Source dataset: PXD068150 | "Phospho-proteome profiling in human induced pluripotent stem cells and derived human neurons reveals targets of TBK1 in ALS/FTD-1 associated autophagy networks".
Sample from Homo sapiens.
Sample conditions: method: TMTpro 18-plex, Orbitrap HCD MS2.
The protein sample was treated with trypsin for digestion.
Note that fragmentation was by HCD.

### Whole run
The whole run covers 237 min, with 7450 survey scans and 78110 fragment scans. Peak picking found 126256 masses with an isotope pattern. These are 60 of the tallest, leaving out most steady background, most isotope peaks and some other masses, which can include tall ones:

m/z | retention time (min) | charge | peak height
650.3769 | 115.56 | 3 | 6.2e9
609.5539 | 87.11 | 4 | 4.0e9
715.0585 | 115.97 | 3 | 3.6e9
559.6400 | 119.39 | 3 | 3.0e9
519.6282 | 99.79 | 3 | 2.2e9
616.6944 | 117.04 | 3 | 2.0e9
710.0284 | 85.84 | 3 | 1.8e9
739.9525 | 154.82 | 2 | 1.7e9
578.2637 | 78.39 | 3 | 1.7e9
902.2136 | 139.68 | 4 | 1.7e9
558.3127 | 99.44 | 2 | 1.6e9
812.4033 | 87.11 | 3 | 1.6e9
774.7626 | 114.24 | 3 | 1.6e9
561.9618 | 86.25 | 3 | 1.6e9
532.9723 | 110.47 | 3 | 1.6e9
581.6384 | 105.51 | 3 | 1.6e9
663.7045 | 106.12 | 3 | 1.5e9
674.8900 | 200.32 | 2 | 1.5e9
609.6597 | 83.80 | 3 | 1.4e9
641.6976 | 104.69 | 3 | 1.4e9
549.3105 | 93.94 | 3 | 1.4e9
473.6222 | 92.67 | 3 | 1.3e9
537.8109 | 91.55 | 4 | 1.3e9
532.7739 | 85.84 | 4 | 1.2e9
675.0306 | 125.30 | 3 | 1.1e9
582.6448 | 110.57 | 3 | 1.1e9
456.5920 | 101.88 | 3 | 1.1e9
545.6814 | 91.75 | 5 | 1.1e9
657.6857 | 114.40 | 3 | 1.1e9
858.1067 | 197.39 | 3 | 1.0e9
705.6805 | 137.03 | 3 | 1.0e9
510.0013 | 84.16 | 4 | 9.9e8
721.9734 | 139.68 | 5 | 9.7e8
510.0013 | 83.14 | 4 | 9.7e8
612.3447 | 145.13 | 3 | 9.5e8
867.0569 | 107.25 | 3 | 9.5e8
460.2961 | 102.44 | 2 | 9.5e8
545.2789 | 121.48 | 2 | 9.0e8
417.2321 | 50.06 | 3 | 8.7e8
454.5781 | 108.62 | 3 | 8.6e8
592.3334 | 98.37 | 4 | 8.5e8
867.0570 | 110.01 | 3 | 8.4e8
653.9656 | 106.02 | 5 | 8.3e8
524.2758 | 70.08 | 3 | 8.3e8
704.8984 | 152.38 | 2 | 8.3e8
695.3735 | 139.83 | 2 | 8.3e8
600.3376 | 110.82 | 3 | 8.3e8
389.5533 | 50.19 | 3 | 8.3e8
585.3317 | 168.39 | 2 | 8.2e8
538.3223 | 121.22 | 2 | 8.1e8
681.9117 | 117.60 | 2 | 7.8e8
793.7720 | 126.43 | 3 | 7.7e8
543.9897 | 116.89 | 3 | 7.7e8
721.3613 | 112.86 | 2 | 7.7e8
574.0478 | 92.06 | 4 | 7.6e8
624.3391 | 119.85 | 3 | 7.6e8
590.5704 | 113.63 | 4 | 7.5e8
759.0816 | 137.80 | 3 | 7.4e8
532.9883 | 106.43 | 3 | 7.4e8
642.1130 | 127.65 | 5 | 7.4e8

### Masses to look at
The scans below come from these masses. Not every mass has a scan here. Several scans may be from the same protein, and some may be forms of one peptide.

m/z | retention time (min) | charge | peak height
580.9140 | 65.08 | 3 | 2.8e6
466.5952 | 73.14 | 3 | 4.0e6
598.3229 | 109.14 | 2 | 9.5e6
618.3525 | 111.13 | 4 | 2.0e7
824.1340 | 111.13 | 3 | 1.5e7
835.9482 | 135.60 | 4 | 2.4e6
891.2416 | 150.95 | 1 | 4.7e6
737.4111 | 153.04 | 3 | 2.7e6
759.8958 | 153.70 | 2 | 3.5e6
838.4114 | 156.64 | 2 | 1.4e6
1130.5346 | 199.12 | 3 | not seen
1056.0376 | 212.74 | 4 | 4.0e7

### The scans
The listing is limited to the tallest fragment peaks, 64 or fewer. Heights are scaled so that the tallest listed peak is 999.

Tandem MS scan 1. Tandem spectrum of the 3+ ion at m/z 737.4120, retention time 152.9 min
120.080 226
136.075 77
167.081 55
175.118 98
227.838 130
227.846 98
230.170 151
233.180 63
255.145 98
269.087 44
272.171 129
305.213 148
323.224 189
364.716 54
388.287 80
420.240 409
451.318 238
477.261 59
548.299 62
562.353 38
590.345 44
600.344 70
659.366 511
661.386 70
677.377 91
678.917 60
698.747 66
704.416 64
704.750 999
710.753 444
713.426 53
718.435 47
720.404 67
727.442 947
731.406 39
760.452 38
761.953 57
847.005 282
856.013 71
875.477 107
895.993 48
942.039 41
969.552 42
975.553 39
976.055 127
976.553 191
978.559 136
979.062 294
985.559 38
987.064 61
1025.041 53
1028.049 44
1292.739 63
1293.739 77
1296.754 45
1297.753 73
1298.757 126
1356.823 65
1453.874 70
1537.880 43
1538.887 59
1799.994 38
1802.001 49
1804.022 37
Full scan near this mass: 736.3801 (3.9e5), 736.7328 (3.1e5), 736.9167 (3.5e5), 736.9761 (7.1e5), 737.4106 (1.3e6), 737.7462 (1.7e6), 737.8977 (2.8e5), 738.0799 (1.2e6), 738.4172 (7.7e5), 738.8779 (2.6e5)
Shortlist:
* [TMTpro]-N[Deamidated]GIS[Phospho]PPNK[TMTpro]LSQLPR | high
From: Adenomatous polyposis coli protein (APC, P25054)
Annotated peaks: p-H3PO4+++ 704.750, y(10)++ 727.442, b(4)-H3PO4+ 659.366, b(1)+ 420.240, y(13)-H3PO4++ 847.005, cleaved tag 305.213, y(2)+ 272.171, y(2)-NH3+ 255.145, y(1)+ 175.118, y(10)+ 1453.874, y(5)+ 600.344, y(9)+ 1356.823, y(9)++ 678.917, b(2)+ 477.261, y(11)-H3PO4++ 761.953, y(6)+ 713.426, y(13)++ 895.993, y(10)-H2O++ 718.435, b(3)+ 590.345, p-H2O+++ 731.406, a(3)+ 562.353

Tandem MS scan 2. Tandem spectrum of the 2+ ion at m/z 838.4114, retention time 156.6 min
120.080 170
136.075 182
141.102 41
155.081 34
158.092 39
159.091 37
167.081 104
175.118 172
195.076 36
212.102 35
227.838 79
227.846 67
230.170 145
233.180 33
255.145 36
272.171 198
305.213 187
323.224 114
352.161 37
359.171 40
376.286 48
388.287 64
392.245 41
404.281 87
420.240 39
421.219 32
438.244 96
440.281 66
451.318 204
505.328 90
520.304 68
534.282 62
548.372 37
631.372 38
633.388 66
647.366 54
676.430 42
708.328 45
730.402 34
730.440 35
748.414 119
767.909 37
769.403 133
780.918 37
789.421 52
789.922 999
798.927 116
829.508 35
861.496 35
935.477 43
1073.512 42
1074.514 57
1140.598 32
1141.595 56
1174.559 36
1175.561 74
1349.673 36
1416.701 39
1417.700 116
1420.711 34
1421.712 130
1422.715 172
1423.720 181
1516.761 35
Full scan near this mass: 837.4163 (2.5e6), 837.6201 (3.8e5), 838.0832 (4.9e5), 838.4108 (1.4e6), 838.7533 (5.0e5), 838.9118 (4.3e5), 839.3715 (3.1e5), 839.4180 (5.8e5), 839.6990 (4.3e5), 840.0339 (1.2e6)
Shortlist:
* [TMTpro]-VTPFNYNPS[Phospho]PR | very high
From: Adenomatous polyposis coli protein (APC, P25054)
Annotated peaks: y(2)+ 272.171, cleaved tag 305.213, immonium Y 136.075, y(1)+ 175.118, immonium F 120.080, y(4)-H3PO4+ 438.244, b(2)+ 505.328, b(1)+ 404.281, p-H3PO4++ 789.421, a(1)+ 376.286, y(9)-H3PO4+ 1073.512, int(PFN) 359.171, y(1)-NH3+ 158.092, y(10)-H3PO4+ 1174.559, y(2)-NH3+ 255.145, b(7)+ 1140.598

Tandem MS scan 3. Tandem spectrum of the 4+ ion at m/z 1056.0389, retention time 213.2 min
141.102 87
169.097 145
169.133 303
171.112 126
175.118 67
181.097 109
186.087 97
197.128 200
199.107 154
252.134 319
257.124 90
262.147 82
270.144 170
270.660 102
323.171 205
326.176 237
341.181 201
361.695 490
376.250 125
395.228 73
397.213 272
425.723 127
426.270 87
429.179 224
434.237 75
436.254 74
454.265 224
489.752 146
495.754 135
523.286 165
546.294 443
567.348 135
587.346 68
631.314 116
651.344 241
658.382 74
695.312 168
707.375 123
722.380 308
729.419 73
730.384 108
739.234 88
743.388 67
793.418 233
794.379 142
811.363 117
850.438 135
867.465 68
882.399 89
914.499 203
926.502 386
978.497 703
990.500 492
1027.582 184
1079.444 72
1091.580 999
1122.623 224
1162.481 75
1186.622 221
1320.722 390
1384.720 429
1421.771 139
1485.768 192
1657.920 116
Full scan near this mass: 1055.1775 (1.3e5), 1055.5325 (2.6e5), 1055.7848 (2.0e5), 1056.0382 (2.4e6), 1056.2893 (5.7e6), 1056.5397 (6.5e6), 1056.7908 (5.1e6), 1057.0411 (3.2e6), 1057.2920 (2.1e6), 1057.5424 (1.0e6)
Shortlist: no peptide assigned

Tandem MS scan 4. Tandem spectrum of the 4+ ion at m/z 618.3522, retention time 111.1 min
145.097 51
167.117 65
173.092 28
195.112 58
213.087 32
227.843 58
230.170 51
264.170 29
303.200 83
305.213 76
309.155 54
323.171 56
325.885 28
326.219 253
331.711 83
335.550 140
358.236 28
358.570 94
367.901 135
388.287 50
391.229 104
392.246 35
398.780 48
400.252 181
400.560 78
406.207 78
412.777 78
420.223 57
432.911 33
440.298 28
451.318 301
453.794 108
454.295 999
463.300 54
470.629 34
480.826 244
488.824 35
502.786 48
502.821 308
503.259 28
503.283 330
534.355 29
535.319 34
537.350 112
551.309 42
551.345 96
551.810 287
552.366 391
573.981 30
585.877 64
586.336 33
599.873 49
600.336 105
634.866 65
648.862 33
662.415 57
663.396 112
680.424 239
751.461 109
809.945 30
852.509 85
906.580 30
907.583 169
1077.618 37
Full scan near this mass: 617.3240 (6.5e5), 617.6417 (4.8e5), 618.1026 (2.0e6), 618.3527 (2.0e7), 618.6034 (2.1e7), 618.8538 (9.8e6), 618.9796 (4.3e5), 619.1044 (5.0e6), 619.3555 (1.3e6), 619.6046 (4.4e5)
Shortlist:
* [TMTpro]-SK[TMTpro]T[Phospho]PPPPPQTAQTK[TMTpro] | very high
From: Adenomatous polyposis coli protein (APC, P25054)
Annotated peaks: b(3)-H3PO4++ 454.295, y(2)+ 552.366, b(3)++ 503.283, b(4)-H3PO4++ 502.821, y(1)+ 451.318, b(4)++ 551.810, y(3)+ 680.424, b(3)-H3PO4+ 907.583, y(3)-NH3+ 663.396, y(4)+ 751.461, b(5)++ 600.336, b(5)-H3PO4++ 551.345, y(5)+ 852.509, y(3)-H2O++ 331.711, b(2)++ 412.777, cleaved tag 305.213, int(PP-CO) 167.117, int(PP) 195.112, int(PPPQ) 420.223, y(3)-H2O+ 662.415, int(PPQ) 323.171, int(TA-CO) 145.097, b(6)-H3PO4++ 599.873, y(7)+ 1077.618, b(1)+ 392.246, b(6)++ 648.862, b(9)++ 809.945, y(2)-H2O+ 534.355, int(TA) 173.092

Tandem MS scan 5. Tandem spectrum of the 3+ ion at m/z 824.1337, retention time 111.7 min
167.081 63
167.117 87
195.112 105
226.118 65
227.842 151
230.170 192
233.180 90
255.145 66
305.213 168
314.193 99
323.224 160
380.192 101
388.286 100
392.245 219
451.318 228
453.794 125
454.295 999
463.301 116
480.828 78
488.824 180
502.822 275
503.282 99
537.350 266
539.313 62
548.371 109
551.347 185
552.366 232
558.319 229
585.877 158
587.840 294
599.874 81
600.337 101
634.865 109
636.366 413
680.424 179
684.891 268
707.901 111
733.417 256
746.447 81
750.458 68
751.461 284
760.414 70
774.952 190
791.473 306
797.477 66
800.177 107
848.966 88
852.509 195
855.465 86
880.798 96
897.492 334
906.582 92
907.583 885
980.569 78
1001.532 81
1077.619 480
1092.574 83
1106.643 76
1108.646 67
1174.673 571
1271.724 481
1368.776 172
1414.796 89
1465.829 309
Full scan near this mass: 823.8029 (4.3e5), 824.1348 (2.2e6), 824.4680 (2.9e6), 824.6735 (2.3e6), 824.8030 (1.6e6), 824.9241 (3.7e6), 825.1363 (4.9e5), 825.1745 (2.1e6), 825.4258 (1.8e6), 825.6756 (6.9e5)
The same neutral mass as scan 4, at another charge. Shared peaks include that scan's b(3)++, b(5)++, y(1)+, y(2)+, y(3)+, y(4)+, y(5)+ and y(7)+.
Shortlist:
* [TMTpro]-SK[TMTpro]T[Phospho]PPPPPQTAQTK[TMTpro] | high
From: Adenomatous polyposis coli protein (APC, P25054)
Annotated peaks: b(3)-H3PO4++ 454.295, b(3)-H3PO4+ 907.583, y(8)+ 1174.673, y(9)+ 1271.724, y(7)+ 1077.619, y(9)++ 636.366, y(11)+ 1465.829, p-H3PO4+++ 791.473, y(8)++ 587.840, y(4)+ 751.461, b(4)-H3PO4++ 502.822, y(10)++ 684.891, y(11)++ 733.417, y(2)+ 552.366, y(1)+ 451.318, b(1)+ 392.245, y(5)+ 852.509, b(5)-H3PO4++ 551.347, y(3)+ 680.424, y(10)+ 1368.776, cleaved tag 305.213, int(PP) 195.112, b(5)++ 600.337, b(3)++ 503.282, int(PP-CO) 167.117, b(13)-H2O++ 1001.532, b(6)-H3PO4++ 599.874, y(6)+ 980.569, int(PQ) 226.118, y(7)++ 539.313

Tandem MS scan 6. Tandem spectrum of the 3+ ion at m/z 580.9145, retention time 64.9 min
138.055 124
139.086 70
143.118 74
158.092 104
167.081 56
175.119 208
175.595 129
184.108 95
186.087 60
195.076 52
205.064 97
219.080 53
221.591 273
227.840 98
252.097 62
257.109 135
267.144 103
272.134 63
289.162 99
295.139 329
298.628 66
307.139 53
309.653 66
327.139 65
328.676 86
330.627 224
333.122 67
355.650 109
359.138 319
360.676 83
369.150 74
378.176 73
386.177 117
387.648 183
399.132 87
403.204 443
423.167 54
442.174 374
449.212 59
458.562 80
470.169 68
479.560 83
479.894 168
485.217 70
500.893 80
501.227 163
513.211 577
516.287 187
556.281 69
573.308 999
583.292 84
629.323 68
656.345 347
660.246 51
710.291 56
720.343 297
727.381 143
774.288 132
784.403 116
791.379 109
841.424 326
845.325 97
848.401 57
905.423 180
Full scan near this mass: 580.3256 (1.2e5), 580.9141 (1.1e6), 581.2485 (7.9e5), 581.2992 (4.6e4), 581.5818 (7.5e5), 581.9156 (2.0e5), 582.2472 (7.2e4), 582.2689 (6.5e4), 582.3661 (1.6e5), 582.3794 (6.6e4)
Shortlist:
* [TMTpro]-AS[Phospho]LAGS[Phospho]DGGGGGGSAR | very low
From: Wilms tumor protein 1-interacting protein (WTIP, A6NIX2), if the peptide is right
Annotated peaks: b(3)+ 656.345, y(1)+ 175.119, b(4)+ 727.381, b(5)+ 784.403, y(1)-NH3+ 158.092, y(11)-H2O++ 470.169, y(8)++ 309.653, y(7)-H2O++ 272.134

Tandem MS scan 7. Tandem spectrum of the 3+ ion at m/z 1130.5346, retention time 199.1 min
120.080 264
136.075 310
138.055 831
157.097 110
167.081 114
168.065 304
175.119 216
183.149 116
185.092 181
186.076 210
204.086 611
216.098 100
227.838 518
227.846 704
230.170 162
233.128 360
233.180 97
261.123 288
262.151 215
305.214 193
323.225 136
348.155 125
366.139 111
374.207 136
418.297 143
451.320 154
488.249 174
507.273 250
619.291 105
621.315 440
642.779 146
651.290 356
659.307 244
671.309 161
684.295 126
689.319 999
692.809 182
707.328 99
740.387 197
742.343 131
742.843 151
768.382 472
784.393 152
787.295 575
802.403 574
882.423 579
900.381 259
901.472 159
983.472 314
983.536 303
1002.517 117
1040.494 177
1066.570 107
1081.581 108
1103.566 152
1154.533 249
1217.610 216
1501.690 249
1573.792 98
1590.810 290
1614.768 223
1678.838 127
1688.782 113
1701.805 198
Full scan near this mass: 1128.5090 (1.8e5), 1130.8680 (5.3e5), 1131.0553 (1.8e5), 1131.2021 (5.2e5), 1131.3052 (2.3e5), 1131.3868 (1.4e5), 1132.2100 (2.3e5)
Shortlist:
* [TMTpro]-SDNFNTGNM[Oxidation]TVLSPYLNTTVLPSSSS[Phospho]SR | very low
* [TMTpro]-SDNFNTGNM[Oxidation]TVLSPYLNTTVLPSS[Phospho]SSSR | very low
* [TMTpro]-SDNFNTGNM[Oxidation]TVLSPYLNTTVLPSSS[Phospho]SSR | very low
* [TMTpro]-SDNFNTGNM[Oxidation]TVLSPYLNTTVLPS[Phospho]SSSSR | very low
The fragments leave the site open.
From: Adenomatous polyposis coli protein (APC, P25054)
Annotated peaks, taking the likeliest candidate: y(7)-H3PO4+ 689.319, b(5)+ 882.423, y(7)+ 787.295, y(8)-H3PO4+ 802.403, b(4)+ 768.382, b(3)+ 621.315, int(PY-CO) 233.128, b(6)+ 983.472, immonium Y 136.075, y(15)-H3PO4+ 1590.810, int(PY) 261.123, immonium F 120.080, y(8)+ 900.381, b(2)+ 507.273, b(8)+ 1154.533, b(11)+ 1501.690, b(12)+ 1614.768, y(1)+ 175.119, y(12)-H3PO4+ 1217.610, y(2)+ 262.151, b(13)+ 1701.805, a(4)+ 740.387, cleaved tag 305.214, int(SP) 185.092, b(7)+ 1040.494, int(PYLN) 488.249, y(9)-H3PO4+ 901.472, y(11)-H3PO4+ 1103.566, int(PYL) 374.207, int(M[Oxidation]TV) 348.155, y(10)-H3PO4+ 1002.517, int(SP-H2O) 167.081, y(15)+ 1688.782, int(SP-CO) 157.097, int(NT) 216.098

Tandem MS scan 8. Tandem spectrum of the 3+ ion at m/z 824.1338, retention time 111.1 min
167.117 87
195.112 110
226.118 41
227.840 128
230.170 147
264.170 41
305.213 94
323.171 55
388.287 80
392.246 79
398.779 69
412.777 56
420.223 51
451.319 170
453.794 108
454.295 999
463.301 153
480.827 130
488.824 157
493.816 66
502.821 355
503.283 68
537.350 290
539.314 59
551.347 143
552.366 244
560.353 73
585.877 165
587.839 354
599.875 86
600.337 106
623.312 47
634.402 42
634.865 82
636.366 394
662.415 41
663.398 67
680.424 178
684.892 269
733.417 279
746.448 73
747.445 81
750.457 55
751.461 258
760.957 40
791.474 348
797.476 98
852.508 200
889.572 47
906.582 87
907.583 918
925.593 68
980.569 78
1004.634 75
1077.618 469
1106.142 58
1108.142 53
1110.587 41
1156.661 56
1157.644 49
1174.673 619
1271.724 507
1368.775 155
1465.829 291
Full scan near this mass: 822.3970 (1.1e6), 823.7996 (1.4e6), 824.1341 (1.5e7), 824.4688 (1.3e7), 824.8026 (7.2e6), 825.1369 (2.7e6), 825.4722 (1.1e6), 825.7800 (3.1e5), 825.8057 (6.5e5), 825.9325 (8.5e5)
The same neutral mass as scan 4, in a different charge state and at about the same time. The peaks in common include that scan's b(3)++, b(5)++, y(1)+, y(2)+, y(3)+, y(4)+, y(5)+ and y(7)+.
Shortlist:
* [TMTpro]-SK[TMTpro]T[Phospho]PPPPPQTAQTK[TMTpro] | very high
From: Adenomatous polyposis coli protein (APC, P25054)
Annotated peaks: b(3)-H3PO4++ 454.295, b(3)-H3PO4+ 907.583, y(8)+ 1174.673, y(9)+ 1271.724, y(7)+ 1077.618, y(9)++ 636.366, b(4)-H3PO4++ 502.821, y(8)++ 587.839, p-H3PO4+++ 791.474, y(11)+ 1465.829, y(11)++ 733.417, y(10)++ 684.892, y(4)+ 751.461, y(2)+ 552.366, y(5)+ 852.508, y(3)+ 680.424, y(1)+ 451.319, y(10)+ 1368.775, b(5)-H3PO4++ 551.347, int(PP) 195.112, b(5)++ 600.337, cleaved tag 305.213, int(PP-CO) 167.117, b(6)-H3PO4++ 599.875, b(1)+ 392.246, y(6)+ 980.569, b(4)-H3PO4+ 1004.634, b(3)++ 503.283, y(3)-NH3+ 663.398, y(7)++ 539.314, b(2)++ 412.777, y(8)-H2O+ 1156.661, int(PPQ) 323.171, int(PPPQ) 420.223, y(8)-NH3+ 1157.644, int(PPQTAQ) 623.312, y(3)-H2O+ 662.415, int(PQ) 226.118, b(9)-H3PO4++ 760.957

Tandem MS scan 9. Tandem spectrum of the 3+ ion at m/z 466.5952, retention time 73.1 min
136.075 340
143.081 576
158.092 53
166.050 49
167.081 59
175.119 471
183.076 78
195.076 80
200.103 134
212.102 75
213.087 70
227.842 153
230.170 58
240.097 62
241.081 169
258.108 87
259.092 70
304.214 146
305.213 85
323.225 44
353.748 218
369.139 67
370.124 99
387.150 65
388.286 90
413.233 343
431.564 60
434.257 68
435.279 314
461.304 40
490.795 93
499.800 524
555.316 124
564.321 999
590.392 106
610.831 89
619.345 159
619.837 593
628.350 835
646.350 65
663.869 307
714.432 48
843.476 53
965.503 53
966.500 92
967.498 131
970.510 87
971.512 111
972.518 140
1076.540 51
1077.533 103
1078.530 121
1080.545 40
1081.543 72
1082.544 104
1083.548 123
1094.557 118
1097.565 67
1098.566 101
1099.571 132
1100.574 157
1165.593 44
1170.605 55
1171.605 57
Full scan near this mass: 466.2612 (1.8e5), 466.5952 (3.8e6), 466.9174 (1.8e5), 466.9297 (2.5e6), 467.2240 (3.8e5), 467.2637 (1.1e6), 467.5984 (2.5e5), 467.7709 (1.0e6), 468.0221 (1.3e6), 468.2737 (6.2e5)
Shortlist:
* AAQEEYVK[TMTpro]R | very high
From: Fructose-bisphosphate aldolase A (ALDOA, P04075)
Annotated peaks: y(6)++ 564.321, y(7)++ 628.350, y(7)-NH3++ 619.837, b(2)+ 143.081, y(5)++ 499.800, y(1)+ 175.119, immonium Y 136.075, y(4)++ 435.279, y(8)++ 663.869, y(3)++ 353.748, int(EE-H2O) 241.081, y(7)-H2O++ 619.345, y(2)++ 304.214, int(AQ) 200.103, y(6)-H2O++ 555.316, y(2)-NH3+ 590.392, y(5)-H2O++ 490.795, int(QE) 258.108, cleaved tag 305.213, int(EE) 259.092, int(QEE-H2O) 369.139, int(QEE) 387.150, int(QE-H2O) 240.097, y(1)-NH3+ 158.092

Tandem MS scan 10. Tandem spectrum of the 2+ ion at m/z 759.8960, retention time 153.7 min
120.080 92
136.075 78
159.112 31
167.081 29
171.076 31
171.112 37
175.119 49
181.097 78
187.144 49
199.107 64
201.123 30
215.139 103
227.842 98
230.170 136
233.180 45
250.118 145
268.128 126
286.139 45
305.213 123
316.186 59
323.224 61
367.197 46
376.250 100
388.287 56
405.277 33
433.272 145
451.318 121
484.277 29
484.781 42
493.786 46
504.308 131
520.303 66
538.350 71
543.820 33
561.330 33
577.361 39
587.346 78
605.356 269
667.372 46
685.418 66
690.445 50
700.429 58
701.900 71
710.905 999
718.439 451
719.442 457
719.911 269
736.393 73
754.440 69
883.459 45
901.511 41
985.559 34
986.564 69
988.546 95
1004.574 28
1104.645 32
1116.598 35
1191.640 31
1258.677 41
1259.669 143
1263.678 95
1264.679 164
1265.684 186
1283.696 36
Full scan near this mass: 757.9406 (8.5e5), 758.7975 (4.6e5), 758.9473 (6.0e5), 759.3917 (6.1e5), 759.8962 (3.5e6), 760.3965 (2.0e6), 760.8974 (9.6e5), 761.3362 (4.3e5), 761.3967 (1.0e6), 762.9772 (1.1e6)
Shortlist:
* [TMTpro]-QSFS[Phospho]FSK[TMTpro] | high
From: Adenomatous polyposis coli protein (APC, P25054)
Annotated peaks: p-H3PO4++ 710.905, b(1)+ 433.272, cleaved tag 305.213, y(1)+ 451.318, y(6)-H3PO4+ 988.546, immonium F 120.080, b(4)-H3PO4+ 736.393, y(2)+ 538.350, y(4)-H3PO4+ 754.440, y(3)+ 685.418, b(2)+ 520.303, b(3)+ 667.372, b(5)-H3PO4+ 883.459, y(5)-H3PO4+ 901.511, a(1)+ 405.277

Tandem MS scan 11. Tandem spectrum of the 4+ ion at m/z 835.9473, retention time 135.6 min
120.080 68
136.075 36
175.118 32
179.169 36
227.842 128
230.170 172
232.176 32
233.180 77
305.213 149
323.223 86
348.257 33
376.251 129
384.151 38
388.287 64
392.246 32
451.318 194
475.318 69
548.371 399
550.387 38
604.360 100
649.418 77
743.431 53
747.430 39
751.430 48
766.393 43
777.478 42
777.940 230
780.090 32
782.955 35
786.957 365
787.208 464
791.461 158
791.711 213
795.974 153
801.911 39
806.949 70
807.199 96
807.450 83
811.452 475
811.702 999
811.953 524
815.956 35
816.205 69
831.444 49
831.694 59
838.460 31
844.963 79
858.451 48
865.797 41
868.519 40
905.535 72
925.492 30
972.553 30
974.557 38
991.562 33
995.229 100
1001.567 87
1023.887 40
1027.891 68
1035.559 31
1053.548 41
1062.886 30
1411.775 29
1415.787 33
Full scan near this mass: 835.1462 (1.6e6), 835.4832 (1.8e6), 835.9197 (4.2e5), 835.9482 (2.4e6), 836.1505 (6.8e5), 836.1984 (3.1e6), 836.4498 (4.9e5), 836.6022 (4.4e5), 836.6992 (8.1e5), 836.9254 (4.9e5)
Shortlist:
* [TMTpro]-AVEFSSGAK[TMTpro]S[Phospho]PSK[TMTpro]S[Phospho]GAQTPK[TMTpro] | moderate
* [TMTpro]-AVEFSSGAK[TMTpro]S[Phospho]PS[Phospho]K[TMTpro]SGAQTPK[TMTpro] | very low
The fragments leave the site open.
From: Adenomatous polyposis coli protein (APC, P25054)
Annotated peaks, taking the likeliest candidate: p-H3PO4++++ isotope 811.702, p-H3PO4++++ 2nd isotope 811.953, p-H3PO4++++ 811.452, y(2)+ 548.371, b(10)-H3PO4++ 777.940, y(1)+ 451.318, y(10)-H3PO4++ 795.974, cleaved tag 305.213, b(1)+ 376.251, b(3)+ 604.360, y(10)++ 844.963, y(3)+ 649.418, y(6)+ 905.535, b(2)+ 475.318, immonium F 120.080, p-NH3++++ 831.694, b(9)++ 743.431, p-H2O++++ 831.444, b(4)+ 751.430, y(4)+ 777.478, b(8)+ 1053.548, y(7)-H3PO4+ 974.557, a(1)+ 348.257, b(5)+ 838.460, b(6)+ 925.492

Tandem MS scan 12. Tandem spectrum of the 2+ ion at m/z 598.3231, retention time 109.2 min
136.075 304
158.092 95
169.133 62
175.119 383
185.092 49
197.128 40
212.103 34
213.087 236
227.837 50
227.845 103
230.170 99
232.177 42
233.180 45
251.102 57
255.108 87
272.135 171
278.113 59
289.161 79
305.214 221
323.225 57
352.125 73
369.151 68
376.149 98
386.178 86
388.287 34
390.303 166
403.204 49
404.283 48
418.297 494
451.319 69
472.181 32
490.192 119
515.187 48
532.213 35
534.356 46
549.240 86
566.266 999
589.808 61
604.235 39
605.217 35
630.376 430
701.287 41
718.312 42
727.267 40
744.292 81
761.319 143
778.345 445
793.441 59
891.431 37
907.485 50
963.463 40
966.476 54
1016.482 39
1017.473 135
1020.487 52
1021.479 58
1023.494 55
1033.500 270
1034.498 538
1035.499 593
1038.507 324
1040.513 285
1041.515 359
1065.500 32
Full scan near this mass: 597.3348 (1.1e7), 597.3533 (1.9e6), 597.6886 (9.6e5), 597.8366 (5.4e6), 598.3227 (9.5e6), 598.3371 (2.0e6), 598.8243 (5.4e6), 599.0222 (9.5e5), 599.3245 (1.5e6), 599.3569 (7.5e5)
Shortlist:
* [TMTpro]-LPDYNNR | very high
From: WD and tetratricopeptide repeats protein 1 (WDTC1, Q8N5D0)
Annotated peaks: y(4)+ 566.266, b(1)+ 418.297, y(6)+ 778.345, b(3)+ 630.376, y(1)+ 175.119, immonium Y 136.075, int(PD) 213.087, cleaved tag 305.214, y(2)-NH3+ 272.135, a(1)+ 390.303, y(6)-NH3+ 761.319, int(PDYN) 490.192, int(PDY) 376.149, y(1)-NH3+ 158.092, y(3)-NH3+ 386.178, y(4)-NH3+ 549.240, y(2)+ 289.161, p-NH3++ 589.808, int(YN) 278.113, b(4)+ 793.441, b(5)+ 907.485, int(PD-CO) 185.092, y(3)+ 403.204, int(PDYNN) 604.235

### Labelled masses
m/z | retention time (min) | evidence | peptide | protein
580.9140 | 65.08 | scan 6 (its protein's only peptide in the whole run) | [TMTpro]-AS[Phospho]LAGS[Phospho]DGGGGGGSAR (only a guess) | WTIP, if the peptide is right (rests on one peptide)
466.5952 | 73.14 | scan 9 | AAQEEYVK[TMTpro]R | ALDOA
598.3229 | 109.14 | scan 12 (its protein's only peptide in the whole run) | [TMTpro]-LPDYNNR | WDTC1 (rests on one peptide)
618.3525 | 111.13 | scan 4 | [TMTpro]-SK[TMTpro]T[Phospho]PPPPPQTAQTK[TMTpro] | APC
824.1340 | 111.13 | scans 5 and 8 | [TMTpro]-SK[TMTpro]T[Phospho]PPPPPQTAQTK[TMTpro] | APC
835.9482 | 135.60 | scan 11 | [TMTpro]-AVEFSSGAK[TMTpro]S[Phospho]PSK[TMTpro]S[Phospho]GAQTPK[TMTpro] (site uncertain) | APC
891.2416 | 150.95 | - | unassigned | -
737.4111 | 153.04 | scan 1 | [TMTpro]-N[Deamidated]GIS[Phospho]PPNK[TMTpro]LSQLPR | APC
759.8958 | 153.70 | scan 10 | [TMTpro]-QSFS[Phospho]FSK[TMTpro] | APC
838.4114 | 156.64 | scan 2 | [TMTpro]-VTPFNYNPS[Phospho]PR | APC
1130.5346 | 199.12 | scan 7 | [TMTpro]-SDNFNTGNM[Oxidation]TVLSPYLNTTVLPSSSS[Phospho]SR (site uncertain) | APC
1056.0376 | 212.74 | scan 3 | unassigned | -

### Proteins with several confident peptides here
- Scans 1, 2, 4, 5, 7, 8, 10 and 11: 6 peptides of Adenomatous polyposis coli protein (APC, P25054). These scans cover residues 811-838, 1193-1199, 1351-1370, 1436-1449, 2334-2347 and 2781-2791 of its 2843 residues.